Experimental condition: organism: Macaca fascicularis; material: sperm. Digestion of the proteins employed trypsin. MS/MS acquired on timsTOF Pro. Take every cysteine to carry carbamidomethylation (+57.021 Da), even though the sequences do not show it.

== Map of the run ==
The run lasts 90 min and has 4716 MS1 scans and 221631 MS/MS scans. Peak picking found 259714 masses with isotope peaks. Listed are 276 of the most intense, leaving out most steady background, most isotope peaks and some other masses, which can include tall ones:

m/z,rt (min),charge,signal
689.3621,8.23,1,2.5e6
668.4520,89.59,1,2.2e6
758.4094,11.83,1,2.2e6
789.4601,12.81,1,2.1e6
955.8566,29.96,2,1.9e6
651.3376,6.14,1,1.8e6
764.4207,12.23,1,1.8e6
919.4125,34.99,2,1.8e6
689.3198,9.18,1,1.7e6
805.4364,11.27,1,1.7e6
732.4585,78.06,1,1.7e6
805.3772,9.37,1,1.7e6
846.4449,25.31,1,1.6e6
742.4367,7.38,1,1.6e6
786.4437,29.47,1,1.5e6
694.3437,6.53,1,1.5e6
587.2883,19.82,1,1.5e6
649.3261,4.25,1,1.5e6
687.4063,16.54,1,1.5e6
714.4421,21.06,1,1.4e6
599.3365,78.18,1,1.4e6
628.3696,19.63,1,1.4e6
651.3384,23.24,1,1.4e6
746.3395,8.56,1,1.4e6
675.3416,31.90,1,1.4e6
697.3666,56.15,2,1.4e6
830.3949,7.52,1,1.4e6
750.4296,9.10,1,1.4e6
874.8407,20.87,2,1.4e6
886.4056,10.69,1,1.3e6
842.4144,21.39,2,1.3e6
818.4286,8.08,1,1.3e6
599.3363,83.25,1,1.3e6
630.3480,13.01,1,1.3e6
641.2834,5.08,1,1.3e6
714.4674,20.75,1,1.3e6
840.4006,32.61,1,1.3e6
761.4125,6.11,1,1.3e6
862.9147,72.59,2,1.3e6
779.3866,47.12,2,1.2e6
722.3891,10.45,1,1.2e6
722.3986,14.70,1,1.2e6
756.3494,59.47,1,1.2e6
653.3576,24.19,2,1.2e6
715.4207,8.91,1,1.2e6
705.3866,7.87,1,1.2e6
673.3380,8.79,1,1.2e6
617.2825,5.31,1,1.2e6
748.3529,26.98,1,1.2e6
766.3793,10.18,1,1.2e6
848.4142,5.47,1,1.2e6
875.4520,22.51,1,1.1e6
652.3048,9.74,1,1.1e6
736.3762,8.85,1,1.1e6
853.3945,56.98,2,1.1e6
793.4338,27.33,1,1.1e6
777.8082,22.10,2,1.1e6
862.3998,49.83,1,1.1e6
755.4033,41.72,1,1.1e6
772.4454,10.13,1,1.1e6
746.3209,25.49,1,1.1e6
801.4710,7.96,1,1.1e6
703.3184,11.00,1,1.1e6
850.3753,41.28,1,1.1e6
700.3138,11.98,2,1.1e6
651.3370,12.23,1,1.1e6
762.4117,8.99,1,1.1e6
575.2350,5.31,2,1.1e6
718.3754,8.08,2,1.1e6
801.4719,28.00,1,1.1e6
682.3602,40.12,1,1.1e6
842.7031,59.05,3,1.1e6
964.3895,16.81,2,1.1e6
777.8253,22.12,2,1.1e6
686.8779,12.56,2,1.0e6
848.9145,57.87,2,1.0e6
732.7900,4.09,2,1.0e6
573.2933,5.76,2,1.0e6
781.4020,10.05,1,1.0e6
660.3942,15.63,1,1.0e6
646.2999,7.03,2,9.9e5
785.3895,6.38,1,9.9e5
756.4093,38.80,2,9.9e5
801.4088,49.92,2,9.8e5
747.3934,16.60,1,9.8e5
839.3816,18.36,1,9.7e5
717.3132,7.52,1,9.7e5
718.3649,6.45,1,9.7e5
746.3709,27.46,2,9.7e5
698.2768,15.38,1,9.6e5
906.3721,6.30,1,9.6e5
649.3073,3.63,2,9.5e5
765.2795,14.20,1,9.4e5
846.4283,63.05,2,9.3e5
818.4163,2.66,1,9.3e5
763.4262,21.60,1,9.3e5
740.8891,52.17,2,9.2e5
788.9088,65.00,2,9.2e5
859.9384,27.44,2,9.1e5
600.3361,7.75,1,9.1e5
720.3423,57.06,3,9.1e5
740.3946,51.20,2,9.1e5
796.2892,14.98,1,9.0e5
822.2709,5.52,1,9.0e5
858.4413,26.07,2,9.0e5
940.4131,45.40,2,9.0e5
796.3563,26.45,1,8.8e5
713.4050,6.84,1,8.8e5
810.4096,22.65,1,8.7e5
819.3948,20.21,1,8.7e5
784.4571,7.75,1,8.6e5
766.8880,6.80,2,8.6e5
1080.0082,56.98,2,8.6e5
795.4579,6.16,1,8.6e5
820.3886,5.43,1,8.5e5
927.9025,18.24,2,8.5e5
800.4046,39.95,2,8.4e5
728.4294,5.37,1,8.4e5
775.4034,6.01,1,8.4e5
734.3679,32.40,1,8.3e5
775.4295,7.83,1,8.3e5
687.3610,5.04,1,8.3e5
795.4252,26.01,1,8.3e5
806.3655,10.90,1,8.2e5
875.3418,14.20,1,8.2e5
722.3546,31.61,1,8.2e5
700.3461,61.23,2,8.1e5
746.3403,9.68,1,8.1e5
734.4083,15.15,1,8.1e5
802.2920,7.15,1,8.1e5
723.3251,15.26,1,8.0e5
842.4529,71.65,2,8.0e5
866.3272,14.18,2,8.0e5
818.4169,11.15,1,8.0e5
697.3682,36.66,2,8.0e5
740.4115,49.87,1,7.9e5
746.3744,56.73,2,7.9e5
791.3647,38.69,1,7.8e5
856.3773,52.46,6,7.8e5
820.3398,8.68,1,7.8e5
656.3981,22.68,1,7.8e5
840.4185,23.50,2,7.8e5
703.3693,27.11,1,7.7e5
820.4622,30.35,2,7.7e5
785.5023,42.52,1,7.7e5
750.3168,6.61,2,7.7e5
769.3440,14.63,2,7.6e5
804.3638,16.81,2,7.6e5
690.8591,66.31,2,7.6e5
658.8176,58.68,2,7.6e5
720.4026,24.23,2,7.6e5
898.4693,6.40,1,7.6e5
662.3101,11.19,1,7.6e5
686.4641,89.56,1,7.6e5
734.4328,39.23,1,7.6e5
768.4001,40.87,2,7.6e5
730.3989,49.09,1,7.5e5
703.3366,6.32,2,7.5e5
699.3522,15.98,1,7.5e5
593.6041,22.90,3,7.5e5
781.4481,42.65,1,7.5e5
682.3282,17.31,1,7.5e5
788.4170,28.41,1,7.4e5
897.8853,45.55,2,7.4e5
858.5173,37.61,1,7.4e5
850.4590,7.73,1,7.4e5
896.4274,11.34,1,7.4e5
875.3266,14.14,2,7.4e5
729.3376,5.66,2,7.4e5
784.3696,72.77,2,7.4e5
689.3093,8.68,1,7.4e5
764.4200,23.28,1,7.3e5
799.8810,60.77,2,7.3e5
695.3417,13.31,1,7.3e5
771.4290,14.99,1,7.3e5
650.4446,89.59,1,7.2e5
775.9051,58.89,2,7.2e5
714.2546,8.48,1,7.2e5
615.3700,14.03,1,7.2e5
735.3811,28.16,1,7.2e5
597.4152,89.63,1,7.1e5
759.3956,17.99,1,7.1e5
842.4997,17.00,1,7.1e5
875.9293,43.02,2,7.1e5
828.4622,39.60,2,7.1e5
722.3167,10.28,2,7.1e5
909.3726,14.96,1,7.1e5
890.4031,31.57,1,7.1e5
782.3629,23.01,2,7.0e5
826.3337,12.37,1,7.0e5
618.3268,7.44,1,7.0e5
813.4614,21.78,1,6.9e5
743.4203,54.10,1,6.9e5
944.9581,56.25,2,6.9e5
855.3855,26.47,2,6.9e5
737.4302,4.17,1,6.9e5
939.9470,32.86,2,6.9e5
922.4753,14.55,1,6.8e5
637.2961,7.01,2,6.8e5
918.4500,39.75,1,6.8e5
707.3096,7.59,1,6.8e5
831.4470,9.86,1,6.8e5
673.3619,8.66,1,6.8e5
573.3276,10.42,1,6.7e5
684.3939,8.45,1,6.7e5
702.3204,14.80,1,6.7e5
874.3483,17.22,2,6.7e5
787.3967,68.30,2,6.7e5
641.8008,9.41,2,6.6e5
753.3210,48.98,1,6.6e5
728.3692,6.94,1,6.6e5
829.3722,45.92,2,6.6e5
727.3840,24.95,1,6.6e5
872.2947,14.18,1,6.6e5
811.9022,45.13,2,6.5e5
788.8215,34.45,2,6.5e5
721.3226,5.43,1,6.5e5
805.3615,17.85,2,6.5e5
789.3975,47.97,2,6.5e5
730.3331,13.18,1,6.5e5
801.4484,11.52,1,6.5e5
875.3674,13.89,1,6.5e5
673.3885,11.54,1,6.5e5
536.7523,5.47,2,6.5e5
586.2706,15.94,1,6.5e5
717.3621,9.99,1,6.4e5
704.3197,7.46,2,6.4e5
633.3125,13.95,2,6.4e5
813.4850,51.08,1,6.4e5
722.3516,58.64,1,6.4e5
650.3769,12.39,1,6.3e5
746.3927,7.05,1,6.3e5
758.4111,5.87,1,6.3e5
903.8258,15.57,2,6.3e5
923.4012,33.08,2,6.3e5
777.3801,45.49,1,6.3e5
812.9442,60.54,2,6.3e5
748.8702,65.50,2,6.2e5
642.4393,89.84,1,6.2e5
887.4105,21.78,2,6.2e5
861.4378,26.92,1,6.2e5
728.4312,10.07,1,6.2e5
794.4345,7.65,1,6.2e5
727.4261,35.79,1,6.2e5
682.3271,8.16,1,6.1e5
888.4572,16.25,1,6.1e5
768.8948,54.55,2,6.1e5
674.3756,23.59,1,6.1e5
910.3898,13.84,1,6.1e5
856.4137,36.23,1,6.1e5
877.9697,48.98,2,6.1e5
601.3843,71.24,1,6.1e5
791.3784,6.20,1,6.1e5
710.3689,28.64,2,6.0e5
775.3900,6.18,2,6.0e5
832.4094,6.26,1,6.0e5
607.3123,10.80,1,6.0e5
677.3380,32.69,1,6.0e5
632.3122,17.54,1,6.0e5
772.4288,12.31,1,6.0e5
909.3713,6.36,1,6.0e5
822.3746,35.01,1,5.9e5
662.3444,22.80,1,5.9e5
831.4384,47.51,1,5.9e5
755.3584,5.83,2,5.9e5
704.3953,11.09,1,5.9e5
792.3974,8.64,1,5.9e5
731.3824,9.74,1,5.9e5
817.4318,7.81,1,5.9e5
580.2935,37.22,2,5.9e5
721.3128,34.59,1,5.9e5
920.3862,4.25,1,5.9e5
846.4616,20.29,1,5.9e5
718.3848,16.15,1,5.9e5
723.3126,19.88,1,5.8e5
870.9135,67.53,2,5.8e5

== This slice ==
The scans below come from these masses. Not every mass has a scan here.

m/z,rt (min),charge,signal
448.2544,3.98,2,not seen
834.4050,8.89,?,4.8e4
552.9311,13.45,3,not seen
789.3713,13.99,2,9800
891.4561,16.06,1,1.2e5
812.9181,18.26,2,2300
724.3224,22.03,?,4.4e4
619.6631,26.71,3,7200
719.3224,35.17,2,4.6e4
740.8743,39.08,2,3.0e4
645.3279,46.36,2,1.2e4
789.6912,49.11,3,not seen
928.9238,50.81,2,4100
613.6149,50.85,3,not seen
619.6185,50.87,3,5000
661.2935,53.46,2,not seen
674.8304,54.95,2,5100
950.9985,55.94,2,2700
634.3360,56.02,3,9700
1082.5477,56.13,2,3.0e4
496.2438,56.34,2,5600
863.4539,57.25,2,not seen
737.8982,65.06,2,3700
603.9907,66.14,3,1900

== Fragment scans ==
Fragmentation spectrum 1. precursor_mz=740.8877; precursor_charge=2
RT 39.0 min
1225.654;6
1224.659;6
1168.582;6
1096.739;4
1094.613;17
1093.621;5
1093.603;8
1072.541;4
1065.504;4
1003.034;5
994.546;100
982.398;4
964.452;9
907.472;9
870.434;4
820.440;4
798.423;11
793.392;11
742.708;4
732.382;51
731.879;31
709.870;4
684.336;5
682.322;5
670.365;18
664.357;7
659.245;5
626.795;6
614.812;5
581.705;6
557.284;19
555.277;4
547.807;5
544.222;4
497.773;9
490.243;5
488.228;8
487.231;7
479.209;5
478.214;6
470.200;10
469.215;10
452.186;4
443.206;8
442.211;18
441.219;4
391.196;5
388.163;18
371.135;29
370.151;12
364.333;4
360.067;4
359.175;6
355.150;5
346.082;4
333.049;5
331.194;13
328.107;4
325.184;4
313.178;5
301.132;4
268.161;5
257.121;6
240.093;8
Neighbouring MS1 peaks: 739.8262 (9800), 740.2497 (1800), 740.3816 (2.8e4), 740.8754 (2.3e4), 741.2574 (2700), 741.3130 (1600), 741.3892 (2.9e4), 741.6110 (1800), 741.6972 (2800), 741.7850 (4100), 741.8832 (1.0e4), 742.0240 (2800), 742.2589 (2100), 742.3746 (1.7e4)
Peak assignments: 331.194 y_3, 557.284 y_5, 670.365 y_6, 798.423 y_7, 994.546 y_9, 497.773 y_9^2+, 1093.621 y_10, 1224.659 y_11, 257.121 b_2, 388.163 b_3, 487.231 b_4, 313.178 y_3-H2O, 443.206 y_4-NH3, 391.196 y_7-NH3^2+, 240.093 b_2-NH3, 370.151 b_3-H2O, 371.135 b_3-NH3, 469.215 b_4-H2O, 470.200 b_4-NH3, 793.392 b_7-H2O, 907.472 b_8-NH3, 731.879 p-H2O^2+, 732.382 p-NH3^2+, 325.184 PVQ internal, 664.357 PVQLPE internal, 1225.654 y_11 iso1
Peptide call: QQMVPVQLPEPSK (confidence 99%)

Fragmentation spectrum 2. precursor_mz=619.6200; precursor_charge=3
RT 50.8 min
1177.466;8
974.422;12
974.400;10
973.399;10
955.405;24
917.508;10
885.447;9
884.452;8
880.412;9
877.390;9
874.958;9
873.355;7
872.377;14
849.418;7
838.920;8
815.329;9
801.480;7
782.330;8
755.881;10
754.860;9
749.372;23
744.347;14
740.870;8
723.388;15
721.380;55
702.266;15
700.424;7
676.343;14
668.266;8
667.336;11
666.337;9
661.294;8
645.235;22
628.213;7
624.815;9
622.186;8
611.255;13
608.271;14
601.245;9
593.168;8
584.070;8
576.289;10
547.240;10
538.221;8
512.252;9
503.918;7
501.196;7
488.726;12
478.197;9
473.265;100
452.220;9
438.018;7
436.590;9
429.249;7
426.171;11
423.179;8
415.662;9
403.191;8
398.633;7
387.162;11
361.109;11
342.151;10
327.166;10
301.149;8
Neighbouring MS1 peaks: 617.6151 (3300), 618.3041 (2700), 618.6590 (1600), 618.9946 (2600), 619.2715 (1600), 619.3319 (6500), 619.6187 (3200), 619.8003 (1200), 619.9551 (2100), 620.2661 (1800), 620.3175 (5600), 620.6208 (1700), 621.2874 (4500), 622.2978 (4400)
Peak assignments: 473.265 y_5, 721.380 y_7, 884.452 y_8, 361.109 b_3, 645.235 b_5, 702.266 b_6, 872.377 b_8, 973.399 b_9, 666.337 y_13-H2O^2+, 628.213 b_5-NH3, 955.405 b_9-H2O, 478.197 b_9-H2O^2+, 327.166 PTGA internal, 974.400 b_9 iso1
Peptide call: DNMFHGLGTYTFPTGAK (confidence 90%)

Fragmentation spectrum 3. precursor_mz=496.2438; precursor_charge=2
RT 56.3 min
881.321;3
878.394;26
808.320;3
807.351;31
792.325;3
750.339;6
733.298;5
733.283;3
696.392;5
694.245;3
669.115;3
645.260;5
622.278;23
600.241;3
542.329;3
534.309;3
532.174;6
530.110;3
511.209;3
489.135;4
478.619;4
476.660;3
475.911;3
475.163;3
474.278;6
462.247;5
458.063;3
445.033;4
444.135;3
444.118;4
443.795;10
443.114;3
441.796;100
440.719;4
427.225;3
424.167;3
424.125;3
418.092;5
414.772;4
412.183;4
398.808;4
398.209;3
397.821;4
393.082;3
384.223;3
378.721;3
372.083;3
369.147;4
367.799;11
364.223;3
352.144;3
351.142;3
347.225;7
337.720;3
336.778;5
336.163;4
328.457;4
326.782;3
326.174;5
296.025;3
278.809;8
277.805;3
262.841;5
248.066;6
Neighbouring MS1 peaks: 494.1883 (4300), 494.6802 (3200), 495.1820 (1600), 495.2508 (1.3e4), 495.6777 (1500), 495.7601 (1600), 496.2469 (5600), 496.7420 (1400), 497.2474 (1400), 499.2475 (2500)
Peak assignments: 347.225 y_3, 462.247 y_4, 622.278 y_5, 750.339 y_6, 807.351 y_7, 878.394 y_8, 645.260 b_6, 733.298 y_6-NH3
Peptide call: LAGQCDLSK (confidence 99%)

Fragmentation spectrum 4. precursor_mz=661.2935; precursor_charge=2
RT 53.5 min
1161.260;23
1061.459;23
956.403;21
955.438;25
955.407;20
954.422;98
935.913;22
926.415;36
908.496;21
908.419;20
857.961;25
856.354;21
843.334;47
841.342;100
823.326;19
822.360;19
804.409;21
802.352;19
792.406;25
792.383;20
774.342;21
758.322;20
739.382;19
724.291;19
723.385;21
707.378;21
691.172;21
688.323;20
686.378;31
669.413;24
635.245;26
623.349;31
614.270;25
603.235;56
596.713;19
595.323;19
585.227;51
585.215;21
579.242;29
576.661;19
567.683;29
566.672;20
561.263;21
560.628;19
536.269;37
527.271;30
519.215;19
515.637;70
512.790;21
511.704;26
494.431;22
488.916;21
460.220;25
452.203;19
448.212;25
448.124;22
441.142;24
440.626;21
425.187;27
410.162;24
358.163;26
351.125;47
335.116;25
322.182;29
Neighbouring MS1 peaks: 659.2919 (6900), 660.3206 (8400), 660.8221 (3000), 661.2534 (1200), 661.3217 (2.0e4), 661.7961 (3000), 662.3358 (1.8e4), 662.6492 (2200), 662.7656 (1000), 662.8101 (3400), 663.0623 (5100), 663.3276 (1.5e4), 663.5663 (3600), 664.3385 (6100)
Peak assignments: 579.242 b_5, 841.342 b_7, 954.422 b_8, 823.326 b_7-H2O
Peptide call: THPDQFDLWY (confidence 30%); alternatively anything else (confidence 70%)

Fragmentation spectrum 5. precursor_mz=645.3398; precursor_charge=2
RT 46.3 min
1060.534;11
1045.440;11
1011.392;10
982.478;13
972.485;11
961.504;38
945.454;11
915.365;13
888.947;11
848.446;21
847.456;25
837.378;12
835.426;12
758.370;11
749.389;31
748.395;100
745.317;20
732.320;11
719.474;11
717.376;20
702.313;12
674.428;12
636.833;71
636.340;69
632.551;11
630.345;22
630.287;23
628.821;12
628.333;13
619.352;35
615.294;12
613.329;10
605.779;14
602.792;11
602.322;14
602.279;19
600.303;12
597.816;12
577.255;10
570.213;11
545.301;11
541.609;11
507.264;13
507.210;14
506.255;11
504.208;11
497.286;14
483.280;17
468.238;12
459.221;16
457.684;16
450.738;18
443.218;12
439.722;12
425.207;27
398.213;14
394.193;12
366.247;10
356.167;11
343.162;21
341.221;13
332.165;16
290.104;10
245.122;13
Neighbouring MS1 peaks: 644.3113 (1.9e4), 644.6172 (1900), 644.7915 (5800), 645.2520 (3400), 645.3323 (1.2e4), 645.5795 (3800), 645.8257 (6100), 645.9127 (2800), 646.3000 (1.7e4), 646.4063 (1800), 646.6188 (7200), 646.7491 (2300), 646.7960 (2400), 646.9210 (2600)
Peak assignments: 619.352 y_5, 748.395 y_6, 847.456 y_7, 961.504 y_8, 443.218 b_4, 602.322 y_5-NH3, 425.207 b_4-H2O, 636.340 p-H2O^2+, 636.833 p-NH3^2+
Peptide call: QSLNVELSFPR (confidence 90%)

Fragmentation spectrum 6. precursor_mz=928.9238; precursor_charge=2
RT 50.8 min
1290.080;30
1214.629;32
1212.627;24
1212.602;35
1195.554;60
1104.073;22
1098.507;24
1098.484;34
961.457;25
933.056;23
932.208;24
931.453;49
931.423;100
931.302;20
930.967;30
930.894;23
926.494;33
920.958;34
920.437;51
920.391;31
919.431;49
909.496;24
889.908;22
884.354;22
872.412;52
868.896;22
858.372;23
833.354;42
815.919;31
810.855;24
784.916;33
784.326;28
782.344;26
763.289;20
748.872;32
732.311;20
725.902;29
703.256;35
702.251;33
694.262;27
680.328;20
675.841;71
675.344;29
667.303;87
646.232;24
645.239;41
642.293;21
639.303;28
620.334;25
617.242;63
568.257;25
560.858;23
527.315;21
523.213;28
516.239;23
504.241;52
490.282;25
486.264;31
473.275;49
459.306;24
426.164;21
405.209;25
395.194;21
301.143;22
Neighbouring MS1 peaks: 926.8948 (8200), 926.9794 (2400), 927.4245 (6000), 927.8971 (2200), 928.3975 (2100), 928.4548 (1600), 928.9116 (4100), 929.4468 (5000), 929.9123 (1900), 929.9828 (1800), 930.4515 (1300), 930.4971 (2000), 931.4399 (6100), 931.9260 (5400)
Same neutral mass as scan 2, in a different charge state and at about the same time. The peaks in common include scan 2's b_5, b_6 and y_5.
Peak assignments: 473.275 y_5, 620.334 y_6, 1212.627 y_12, 675.344 y_13^2+, 748.872 y_14^2+, 645.239 b_5, 702.251 b_6, 732.311 b_13-H2O^2+, 617.242 a_5, 920.437 p-NH3^2+
Peptide call: DNMFHGLGTYTFPTGAK (confidence 90%)

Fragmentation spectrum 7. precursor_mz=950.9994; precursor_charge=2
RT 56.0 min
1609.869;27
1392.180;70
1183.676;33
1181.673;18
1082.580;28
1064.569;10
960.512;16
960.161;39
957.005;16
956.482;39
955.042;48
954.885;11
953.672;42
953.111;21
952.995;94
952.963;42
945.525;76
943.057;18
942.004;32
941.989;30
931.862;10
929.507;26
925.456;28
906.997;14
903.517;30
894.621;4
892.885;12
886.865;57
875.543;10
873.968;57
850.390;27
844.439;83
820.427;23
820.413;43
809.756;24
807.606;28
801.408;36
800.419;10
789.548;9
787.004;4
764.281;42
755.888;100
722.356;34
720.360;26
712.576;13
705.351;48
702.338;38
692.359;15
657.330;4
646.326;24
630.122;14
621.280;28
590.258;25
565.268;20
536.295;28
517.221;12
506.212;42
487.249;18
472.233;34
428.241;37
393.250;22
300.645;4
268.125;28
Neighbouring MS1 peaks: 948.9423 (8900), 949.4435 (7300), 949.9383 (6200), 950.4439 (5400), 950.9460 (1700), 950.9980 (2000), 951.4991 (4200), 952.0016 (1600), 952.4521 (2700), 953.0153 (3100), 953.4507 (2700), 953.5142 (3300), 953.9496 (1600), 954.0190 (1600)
Peak assignments: 393.250 y_3, 945.525 y_8, 1082.580 y_9, 1181.673 y_10, 720.360 b_7, 956.482 b_9, 705.351 b_13^2+, 1064.569 y_9-H2O, 702.338 b_7-H2O, 801.408 b_8-H2O, 692.359 a_7, 942.004 p-H2O^2+
Peptide call: TLDGVYAVHPQLDVVFK (confidence 90%)

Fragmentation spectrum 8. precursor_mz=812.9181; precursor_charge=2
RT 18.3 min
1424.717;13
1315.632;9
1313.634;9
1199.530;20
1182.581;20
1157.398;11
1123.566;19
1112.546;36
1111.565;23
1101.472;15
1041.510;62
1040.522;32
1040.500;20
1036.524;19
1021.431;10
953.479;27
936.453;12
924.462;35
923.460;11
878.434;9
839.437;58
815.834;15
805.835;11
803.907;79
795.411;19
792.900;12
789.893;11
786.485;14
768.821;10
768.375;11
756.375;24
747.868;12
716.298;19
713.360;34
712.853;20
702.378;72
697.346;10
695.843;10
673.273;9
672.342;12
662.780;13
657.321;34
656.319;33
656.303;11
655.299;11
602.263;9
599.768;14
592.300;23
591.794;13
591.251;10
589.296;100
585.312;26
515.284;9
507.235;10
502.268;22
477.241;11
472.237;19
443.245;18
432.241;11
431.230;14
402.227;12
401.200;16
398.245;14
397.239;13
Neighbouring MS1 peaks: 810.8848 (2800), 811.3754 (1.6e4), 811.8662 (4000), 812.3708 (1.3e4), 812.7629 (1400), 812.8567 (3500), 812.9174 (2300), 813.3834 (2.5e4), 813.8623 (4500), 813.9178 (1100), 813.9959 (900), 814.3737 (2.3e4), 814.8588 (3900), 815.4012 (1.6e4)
Peak assignments: 431.230 y_4, 502.268 y_5, 589.296 y_6, 702.378 y_7, 839.437 y_8, 953.479 y_9, 477.241 y_9^2+, 1040.522 y_10, 1111.565 y_11, 1182.581 y_12, 591.794 y_12^2+, 656.319 y_13^2+, 1424.717 y_14, 712.853 y_14^2+, 756.375 y_15^2+, 443.245 b_4, 585.312 b_6, 672.342 b_7, 923.460 b_9, 1036.524 b_10, 1123.566 b_11, 936.453 y_9-NH3, 747.868 y_15-NH3^2+, 768.375 b_8-H2O, 803.907 p-H2O^2+, 401.200 SIEA internal, 713.360 y_14^2+ iso1
Peptide call: LSIEAASNHISAGAQR (confidence 99%)

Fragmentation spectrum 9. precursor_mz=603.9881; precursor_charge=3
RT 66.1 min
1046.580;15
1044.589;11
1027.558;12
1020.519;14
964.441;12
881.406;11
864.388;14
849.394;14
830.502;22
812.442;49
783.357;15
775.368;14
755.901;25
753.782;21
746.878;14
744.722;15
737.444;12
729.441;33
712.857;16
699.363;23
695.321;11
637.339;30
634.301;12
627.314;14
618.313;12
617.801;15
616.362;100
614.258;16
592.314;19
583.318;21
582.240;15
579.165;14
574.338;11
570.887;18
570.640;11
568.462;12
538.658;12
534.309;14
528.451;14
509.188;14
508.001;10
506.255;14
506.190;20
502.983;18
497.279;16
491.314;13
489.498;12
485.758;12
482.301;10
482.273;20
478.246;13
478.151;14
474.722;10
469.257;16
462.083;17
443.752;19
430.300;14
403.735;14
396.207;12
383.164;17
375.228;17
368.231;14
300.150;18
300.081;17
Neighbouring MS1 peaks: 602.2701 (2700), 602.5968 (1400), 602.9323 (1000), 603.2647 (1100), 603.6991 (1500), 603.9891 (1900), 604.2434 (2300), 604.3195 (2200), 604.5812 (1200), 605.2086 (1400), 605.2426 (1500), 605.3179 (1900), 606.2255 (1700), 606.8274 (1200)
Peak assignments: 430.300 y_4, 616.362 y_6, 729.441 y_7, 830.502 y_8, 1044.589 y_10, 699.363 y_13^2+, 755.901 y_14^2+, 812.442 y_15^2+, 637.339 b_5, 881.406 b_7, 1027.558 y_10-NH3, 482.273 b_4-H2O, 300.150 LGE internal
Peptide call: WILSHEDVTLGELLGK (confidence 99%)

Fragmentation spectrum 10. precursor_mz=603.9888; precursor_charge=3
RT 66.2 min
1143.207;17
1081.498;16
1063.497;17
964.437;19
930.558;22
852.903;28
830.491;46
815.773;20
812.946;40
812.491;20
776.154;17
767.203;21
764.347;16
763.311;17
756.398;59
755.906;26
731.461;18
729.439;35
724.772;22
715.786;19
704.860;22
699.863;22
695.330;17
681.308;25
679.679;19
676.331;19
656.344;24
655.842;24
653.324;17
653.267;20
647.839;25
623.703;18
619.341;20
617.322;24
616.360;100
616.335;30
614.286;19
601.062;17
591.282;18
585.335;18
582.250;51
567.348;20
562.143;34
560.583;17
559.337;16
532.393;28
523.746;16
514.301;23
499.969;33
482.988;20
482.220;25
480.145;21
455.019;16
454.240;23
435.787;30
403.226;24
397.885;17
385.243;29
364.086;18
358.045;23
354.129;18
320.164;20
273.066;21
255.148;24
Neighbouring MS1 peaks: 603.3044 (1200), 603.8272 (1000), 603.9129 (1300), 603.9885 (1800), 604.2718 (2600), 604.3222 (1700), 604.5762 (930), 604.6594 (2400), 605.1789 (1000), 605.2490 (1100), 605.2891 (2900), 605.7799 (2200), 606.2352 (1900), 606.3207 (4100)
The same precursor as scan 9 and at about the same time. Recurring here: that scan's y_6, y_7, y_8 and y_14^2+.
Peak assignments: 559.337 y_5, 616.360 y_6, 729.439 y_7, 830.491 y_8, 655.842 y_12^2+, 755.906 y_14^2+, 1063.497 b_9-H2O, 656.344 y_12^2+ iso1
Peptide call: WILSHEDVTLGELLGK (confidence 90%)

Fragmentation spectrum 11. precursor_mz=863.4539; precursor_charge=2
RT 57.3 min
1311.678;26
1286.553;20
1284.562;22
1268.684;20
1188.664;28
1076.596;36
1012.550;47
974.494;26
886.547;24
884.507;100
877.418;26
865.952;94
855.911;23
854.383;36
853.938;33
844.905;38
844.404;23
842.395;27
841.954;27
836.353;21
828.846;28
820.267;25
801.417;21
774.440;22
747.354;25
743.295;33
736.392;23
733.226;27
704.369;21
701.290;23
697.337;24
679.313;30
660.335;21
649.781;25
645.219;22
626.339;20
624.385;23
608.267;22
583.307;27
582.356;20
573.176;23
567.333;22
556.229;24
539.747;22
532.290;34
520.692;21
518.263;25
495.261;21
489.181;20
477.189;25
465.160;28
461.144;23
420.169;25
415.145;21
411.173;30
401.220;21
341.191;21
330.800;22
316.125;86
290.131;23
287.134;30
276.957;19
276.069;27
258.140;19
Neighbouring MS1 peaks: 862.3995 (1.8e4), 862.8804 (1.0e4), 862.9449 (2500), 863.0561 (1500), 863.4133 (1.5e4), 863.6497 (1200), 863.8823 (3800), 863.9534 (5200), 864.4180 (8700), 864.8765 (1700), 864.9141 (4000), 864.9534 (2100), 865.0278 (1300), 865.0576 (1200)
Peak assignments: none made
Peptide call: unknown

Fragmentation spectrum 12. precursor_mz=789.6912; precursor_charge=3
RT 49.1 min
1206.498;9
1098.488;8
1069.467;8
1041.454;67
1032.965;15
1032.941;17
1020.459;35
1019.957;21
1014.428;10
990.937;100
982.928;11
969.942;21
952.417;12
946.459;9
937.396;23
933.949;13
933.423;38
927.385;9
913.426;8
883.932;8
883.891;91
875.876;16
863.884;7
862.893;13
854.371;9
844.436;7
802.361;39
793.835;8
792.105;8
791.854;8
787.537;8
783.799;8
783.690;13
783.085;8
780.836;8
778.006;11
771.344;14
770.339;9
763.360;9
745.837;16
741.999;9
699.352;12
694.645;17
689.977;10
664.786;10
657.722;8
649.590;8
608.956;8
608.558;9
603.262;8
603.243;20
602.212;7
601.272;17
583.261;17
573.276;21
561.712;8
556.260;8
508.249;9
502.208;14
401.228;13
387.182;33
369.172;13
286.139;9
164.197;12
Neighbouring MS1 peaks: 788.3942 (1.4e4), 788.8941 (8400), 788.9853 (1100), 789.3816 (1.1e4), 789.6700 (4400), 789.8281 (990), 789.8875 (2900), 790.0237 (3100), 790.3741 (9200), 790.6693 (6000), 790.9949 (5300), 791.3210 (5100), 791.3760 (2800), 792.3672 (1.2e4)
Peak assignments: 802.361 y_14^2+, 883.891 y_15^2+, 933.423 y_16^2+, 990.937 y_17^2+, 1041.454 y_18^2+, 694.645 y_18^3+, 286.139 b_3, 387.182 b_4, 502.208 b_5, 601.272 b_6, 1032.941 y_18-NH3^2+, 369.172 b_4-H2O, 583.261 b_6-H2O, 783.690 p-H2O^3+
Peptide call: DGLTDVYNKIHM[Oxidation]GNCAENTAK (confidence 90%)

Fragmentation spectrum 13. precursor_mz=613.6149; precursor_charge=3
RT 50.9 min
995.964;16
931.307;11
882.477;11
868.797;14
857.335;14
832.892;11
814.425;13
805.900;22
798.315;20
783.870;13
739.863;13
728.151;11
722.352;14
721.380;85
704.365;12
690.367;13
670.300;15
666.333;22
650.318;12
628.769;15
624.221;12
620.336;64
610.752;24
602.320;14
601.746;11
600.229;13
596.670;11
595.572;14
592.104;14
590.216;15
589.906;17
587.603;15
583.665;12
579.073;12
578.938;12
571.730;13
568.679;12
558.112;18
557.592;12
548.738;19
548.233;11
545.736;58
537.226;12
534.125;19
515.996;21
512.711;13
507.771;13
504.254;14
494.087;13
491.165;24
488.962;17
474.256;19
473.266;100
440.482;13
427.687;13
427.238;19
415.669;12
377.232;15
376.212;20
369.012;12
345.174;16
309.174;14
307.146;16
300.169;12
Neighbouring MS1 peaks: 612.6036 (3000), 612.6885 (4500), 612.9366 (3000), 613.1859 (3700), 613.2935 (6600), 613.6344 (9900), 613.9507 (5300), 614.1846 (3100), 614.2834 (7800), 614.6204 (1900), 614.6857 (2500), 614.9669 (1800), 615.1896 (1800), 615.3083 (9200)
Peak assignments: 376.212 y_4, 473.266 y_5, 620.336 y_6, 721.380 y_7, 666.333 y_13^2+, 739.863 y_14^2+, 602.320 y_6-H2O, 704.365 y_7-NH3, 798.315 b_7-NH3, 427.687 b_8-H2O^2+, 601.746 b_11-NH3^2+
Peptide call: DNMFHGLGT[Dehydrated]YTFPTGAK (confidence 35%); alternatively anything else (confidence 65%)

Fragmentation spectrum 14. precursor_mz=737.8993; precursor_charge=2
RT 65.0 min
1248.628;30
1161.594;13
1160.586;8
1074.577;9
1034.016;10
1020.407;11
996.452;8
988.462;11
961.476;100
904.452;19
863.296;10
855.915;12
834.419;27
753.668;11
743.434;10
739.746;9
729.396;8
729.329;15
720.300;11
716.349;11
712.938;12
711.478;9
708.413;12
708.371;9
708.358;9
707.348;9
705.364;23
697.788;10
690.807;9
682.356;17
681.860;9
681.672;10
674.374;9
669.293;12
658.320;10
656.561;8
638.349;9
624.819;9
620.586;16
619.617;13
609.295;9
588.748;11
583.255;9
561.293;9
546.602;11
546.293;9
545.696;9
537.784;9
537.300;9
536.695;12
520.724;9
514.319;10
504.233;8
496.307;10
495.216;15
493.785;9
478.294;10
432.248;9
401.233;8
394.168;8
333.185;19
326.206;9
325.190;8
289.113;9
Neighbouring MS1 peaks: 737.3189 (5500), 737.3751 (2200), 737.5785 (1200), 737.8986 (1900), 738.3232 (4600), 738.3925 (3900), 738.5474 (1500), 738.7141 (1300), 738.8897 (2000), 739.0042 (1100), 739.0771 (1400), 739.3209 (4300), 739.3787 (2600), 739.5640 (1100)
Peak assignments: 333.185 y_3, 705.364 y_6, 904.452 y_8, 961.476 y_9, 1074.577 y_10, 537.784 y_10^2+, 1161.594 y_11, 1248.628 y_12, 624.819 y_12^2+, 401.233 b_4, 514.319 b_5, 496.307 b_5-H2O, 729.396 p-NH3^2+
Peptide call: LLSSLGAQCVIASR (confidence 99%)

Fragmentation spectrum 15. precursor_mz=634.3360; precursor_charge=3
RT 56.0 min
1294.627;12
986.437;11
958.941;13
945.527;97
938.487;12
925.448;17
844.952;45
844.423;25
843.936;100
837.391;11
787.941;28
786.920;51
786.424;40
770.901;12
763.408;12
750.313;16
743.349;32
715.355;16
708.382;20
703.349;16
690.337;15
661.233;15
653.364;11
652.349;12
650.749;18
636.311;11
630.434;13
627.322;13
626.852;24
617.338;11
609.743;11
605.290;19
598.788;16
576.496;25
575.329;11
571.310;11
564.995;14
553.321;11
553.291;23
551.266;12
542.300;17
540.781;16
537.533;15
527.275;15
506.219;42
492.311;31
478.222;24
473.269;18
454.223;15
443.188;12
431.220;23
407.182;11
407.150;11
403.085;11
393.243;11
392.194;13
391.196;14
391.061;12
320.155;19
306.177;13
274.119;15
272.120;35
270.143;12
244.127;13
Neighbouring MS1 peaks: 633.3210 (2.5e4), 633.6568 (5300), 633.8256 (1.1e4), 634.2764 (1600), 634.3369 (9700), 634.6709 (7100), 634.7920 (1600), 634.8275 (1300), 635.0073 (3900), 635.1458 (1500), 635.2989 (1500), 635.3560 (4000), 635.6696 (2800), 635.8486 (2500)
Peak assignments: 393.243 y_3, 492.311 y_4, 945.527 y_8, 473.269 y_8^2+, 626.852 y_11^2+, 708.382 y_12^2+, 786.424 y_14^2+, 843.936 y_15^2+, 527.275 b_10^2+, 272.120 DGV internal, 320.155 GVY internal, 391.196 GVYA internal, 454.223 PQLD internal, 553.291 PQLDV internal, 786.920 y_14^2+ iso1
Peptide call: TLDGVYAVHPQLDVVFK (confidence 99%)

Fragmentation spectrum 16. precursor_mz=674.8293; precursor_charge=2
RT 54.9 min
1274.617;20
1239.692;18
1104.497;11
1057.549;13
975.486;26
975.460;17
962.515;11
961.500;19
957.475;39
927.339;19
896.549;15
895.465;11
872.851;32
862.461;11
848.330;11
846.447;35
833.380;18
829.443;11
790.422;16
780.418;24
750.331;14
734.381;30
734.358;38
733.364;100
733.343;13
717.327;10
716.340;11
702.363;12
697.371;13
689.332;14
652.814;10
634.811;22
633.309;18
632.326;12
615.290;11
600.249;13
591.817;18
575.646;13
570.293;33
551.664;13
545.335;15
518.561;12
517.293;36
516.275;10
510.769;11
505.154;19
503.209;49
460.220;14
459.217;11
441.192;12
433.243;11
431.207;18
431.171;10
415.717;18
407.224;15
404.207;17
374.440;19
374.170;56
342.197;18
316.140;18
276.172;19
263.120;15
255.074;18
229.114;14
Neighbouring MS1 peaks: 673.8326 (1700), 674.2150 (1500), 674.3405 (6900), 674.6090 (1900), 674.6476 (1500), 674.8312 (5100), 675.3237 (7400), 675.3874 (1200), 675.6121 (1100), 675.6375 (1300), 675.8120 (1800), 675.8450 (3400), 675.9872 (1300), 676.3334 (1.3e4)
Peak assignments: 404.207 y_3, 517.293 y_4, 632.326 y_5, 733.364 y_6, 846.447 y_7, 975.486 y_8, 374.170 b_3, 503.209 b_4, 717.327 b_6, 615.290 y_5-NH3, 716.340 y_6-NH3, 957.475 y_8-H2O, 342.197 VEL internal
Peptide call: [Gln->pyro-Glu]-QYVELTDLEQK (confidence 99%)

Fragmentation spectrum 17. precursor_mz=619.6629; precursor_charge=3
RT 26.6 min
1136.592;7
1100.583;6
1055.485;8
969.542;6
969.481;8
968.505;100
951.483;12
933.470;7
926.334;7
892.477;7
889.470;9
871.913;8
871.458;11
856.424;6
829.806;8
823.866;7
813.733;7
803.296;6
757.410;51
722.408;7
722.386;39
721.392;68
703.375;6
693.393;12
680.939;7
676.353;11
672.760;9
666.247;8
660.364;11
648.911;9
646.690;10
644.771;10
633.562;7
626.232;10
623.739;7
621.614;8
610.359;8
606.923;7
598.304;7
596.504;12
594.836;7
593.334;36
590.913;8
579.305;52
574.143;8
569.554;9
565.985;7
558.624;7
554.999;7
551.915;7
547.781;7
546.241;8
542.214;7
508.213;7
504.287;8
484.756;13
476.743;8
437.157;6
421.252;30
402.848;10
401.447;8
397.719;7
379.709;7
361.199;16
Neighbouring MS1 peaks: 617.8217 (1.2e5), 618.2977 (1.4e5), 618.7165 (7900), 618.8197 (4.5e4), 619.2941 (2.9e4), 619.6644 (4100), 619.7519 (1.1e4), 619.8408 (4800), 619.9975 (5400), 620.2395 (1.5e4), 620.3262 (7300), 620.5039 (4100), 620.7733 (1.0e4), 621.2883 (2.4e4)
Peak assignments: 660.364 y_5, 757.410 y_6, 871.458 y_7, 968.505 y_8, 484.756 y_8^2+, 1136.592 y_10, 421.252 b_4, 593.334 b_6, 721.392 b_7, 361.199 b_7^2+, 889.470 b_9, 1100.583 b_11, 951.483 y_8-NH3, 504.287 b_5-H2O, 703.375 b_7-H2O, 693.393 a_7
Peptide call: LAHVTAQPAPNPEDLKR (confidence 90%)

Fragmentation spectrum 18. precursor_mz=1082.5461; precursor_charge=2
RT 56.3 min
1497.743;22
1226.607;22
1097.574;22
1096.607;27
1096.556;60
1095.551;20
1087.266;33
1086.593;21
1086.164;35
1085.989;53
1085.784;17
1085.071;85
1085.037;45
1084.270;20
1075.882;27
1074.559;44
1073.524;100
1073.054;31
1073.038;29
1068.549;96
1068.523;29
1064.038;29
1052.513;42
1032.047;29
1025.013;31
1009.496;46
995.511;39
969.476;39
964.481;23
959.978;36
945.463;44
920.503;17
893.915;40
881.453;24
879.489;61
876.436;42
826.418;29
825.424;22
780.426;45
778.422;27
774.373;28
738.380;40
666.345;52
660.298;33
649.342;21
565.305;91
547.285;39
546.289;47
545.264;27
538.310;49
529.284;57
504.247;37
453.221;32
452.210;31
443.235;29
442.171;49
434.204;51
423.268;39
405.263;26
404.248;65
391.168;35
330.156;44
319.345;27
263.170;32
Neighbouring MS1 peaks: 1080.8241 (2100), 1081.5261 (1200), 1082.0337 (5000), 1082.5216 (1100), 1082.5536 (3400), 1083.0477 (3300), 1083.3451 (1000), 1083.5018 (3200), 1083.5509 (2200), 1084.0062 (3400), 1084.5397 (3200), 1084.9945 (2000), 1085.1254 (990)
Peak assignments: none made
Peptide call: not identified

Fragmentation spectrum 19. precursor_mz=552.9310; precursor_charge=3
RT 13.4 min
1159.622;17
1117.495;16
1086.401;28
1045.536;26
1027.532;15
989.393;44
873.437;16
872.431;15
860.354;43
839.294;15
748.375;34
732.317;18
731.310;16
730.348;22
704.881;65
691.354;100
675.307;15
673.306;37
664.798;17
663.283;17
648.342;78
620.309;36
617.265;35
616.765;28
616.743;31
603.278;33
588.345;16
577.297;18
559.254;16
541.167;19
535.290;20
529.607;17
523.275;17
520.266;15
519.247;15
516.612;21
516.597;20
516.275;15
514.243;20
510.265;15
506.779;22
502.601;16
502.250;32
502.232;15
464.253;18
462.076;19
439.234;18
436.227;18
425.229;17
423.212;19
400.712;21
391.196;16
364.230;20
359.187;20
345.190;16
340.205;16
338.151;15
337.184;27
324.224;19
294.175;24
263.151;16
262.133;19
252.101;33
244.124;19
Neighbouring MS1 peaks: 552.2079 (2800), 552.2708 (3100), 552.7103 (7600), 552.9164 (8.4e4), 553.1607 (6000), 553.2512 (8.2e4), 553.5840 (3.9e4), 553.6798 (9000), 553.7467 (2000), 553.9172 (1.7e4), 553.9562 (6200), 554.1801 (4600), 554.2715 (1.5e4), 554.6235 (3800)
Peak assignments: 262.133 y_2, 359.187 y_3, 731.310 y_6, 860.354 y_7, 989.393 y_8, 1117.495 y_9, 559.254 y_9^2+, 616.765 y_10^2+, 673.306 y_11^2+, 244.124 y_2-H2O, 664.798 y_11-NH3^2+, 294.175 b_3-H2O, 519.247 b_9-H2O^2+, 617.265 y_10^2+ iso1
Peptide call: TPLLDKEEEENPDK (confidence 99%)

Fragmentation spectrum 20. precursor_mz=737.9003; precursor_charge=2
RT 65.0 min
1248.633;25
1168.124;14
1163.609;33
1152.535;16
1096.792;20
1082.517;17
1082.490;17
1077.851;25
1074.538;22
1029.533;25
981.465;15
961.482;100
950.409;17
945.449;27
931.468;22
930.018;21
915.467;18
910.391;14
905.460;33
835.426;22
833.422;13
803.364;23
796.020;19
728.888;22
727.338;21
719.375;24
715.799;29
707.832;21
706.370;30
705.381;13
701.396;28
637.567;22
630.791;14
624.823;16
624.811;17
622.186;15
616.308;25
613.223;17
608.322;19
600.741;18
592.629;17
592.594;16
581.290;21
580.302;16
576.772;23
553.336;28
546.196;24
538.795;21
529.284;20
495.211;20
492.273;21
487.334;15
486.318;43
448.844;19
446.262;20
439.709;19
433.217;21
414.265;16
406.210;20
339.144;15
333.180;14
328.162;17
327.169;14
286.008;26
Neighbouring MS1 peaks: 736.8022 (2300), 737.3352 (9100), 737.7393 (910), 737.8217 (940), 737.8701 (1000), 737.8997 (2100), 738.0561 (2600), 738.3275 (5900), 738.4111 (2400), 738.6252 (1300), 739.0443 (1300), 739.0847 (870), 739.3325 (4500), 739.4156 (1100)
The same precursor as scan 14 and at about the same time. The peaks in common include scan 14's y_6, y_9, y_12 and y_12^2+.
Peak assignments: 705.381 y_6, 833.422 y_7, 961.482 y_9, 1248.633 y_12, 624.823 y_12^2+, 1029.533 b_10, 529.284 y_10-NH3^2+, 616.308 y_12-NH3^2+, 553.336 b_6-H2O, 728.888 p-H2O^2+
Peptide call: LLSSLGAQCVIASR (confidence 75%); alternatively anything else (confidence 25%)

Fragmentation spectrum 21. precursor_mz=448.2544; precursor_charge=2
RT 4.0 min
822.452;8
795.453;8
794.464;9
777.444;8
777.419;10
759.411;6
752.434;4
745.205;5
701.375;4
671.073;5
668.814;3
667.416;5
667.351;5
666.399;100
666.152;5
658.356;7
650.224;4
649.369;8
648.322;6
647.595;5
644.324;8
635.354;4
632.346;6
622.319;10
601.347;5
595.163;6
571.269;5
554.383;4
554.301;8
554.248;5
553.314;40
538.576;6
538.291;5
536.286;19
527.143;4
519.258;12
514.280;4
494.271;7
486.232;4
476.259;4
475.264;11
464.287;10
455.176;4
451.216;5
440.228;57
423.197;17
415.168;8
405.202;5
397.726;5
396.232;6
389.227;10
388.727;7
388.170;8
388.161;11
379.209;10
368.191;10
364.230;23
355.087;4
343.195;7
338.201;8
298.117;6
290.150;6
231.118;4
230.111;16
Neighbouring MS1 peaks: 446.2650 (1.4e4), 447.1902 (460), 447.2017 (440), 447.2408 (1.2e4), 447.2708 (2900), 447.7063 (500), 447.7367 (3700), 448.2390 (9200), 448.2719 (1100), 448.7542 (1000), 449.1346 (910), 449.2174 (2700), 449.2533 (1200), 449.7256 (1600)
Peak assignments: 440.228 y_3, 553.314 y_4, 666.399 y_5, 794.464 y_6, 397.726 y_6^2+, 230.111 b_2, 343.195 b_3, 536.286 y_4-NH3, 649.369 y_5-NH3, 777.419 y_6-NH3, 364.230 LLH internal
Peptide call: TQLLHQR (confidence 90%)

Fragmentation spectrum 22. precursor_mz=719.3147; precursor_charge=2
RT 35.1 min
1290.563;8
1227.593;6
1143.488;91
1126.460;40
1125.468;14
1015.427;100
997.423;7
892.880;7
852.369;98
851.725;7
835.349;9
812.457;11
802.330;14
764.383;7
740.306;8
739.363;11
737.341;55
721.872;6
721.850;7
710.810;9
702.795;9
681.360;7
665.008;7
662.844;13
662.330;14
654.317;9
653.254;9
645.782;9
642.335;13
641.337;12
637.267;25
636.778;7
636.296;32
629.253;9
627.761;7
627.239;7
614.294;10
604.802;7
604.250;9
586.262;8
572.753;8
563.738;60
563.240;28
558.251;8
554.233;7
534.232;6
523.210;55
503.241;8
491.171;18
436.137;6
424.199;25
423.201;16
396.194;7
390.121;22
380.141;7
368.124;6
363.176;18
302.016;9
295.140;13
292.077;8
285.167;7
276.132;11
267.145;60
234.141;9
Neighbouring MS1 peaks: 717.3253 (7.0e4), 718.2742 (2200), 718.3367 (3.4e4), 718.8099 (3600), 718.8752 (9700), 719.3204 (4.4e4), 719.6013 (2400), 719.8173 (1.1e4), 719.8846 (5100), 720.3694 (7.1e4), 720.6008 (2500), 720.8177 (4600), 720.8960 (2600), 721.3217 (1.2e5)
Peak assignments: 234.141 y_2, 523.210 y_4, 636.296 y_5, 737.341 y_6, 852.369 y_7, 1015.427 y_8, 1143.488 y_9, 1290.563 y_10, 645.782 y_10^2+, 295.140 b_2, 423.201 b_3, 586.262 b_4, 802.330 b_6, 835.349 y_7-NH3, 997.423 y_8-H2O, 1125.468 y_9-H2O, 1126.460 y_9-NH3, 563.240 y_9-H2O^2+, 563.738 y_9-NH3^2+, 636.778 y_10-H2O^2+, 637.267 y_10-NH3^2+, 267.145 a_2, 710.810 p-NH3^2+, 276.132 FQ internal, 380.141 YDT internal
Peptide call: FFQYDTLCESK (confidence 99%)

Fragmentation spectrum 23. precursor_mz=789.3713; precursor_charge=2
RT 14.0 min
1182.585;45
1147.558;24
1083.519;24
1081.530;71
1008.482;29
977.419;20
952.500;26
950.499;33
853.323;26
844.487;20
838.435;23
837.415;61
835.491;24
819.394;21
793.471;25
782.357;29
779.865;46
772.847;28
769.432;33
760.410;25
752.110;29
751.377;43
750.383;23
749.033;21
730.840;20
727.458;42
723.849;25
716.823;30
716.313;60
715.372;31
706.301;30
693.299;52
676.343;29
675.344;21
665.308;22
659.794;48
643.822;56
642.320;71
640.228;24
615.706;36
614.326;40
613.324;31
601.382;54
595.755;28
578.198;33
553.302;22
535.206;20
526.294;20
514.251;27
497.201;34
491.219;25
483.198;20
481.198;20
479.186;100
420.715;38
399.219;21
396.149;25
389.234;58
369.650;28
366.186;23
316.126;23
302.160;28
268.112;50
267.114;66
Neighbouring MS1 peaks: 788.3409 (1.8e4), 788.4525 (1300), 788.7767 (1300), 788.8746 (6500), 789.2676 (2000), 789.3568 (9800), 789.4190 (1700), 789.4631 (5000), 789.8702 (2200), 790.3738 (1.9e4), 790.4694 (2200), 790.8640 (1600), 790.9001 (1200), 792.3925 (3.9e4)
Peak assignments: 389.234 y_3, 526.294 y_4, 613.324 y_5, 750.383 y_6, 837.415 y_7, 950.499 y_8, 1081.530 y_9, 1182.585 y_10, 642.320 y_11^2+, 723.849 y_12^2+, 396.149 b_3, 497.201 b_4, 716.313 b_12^2+, 819.394 y_7-H2O, 479.186 b_4-H2O, 267.114 a_2
Peptide call: MYTTMLSHSHLEK (confidence 99%)

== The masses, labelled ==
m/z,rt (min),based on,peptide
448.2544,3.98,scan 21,TQLLHQR
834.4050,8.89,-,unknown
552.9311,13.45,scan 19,TPLLDKEEEENPDK
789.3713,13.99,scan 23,MYTTMLSHSHLEK
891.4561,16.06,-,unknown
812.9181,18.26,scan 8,LSIEAASNHISAGAQR
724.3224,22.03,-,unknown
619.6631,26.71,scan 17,LAHVTAQPAPNPEDLKR
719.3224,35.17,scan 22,FFQYDTLCESK
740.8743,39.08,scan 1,QQMVPVQLPEPSK
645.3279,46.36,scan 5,QSLNVELSFPR
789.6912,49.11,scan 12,DGLTDVYNKIHM[Oxidation]GNCAENTAK
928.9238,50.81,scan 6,DNMFHGLGTYTFPTGAK
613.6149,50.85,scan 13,DNMFHGLGT[Dehydrated]YTFPTGAK (only a guess)
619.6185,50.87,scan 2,DNMFHGLGTYTFPTGAK
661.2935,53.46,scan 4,THPDQFDLWY (only a guess)
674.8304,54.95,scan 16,[Gln->pyro-Glu]-QYVELTDLEQK
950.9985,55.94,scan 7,TLDGVYAVHPQLDVVFK
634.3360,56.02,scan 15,TLDGVYAVHPQLDVVFK
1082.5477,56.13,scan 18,unknown
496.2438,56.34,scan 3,LAGQCDLSK
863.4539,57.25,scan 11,unknown
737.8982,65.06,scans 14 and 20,LLSSLGAQCVIASR
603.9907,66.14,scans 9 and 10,WILSHEDVTLGELLGK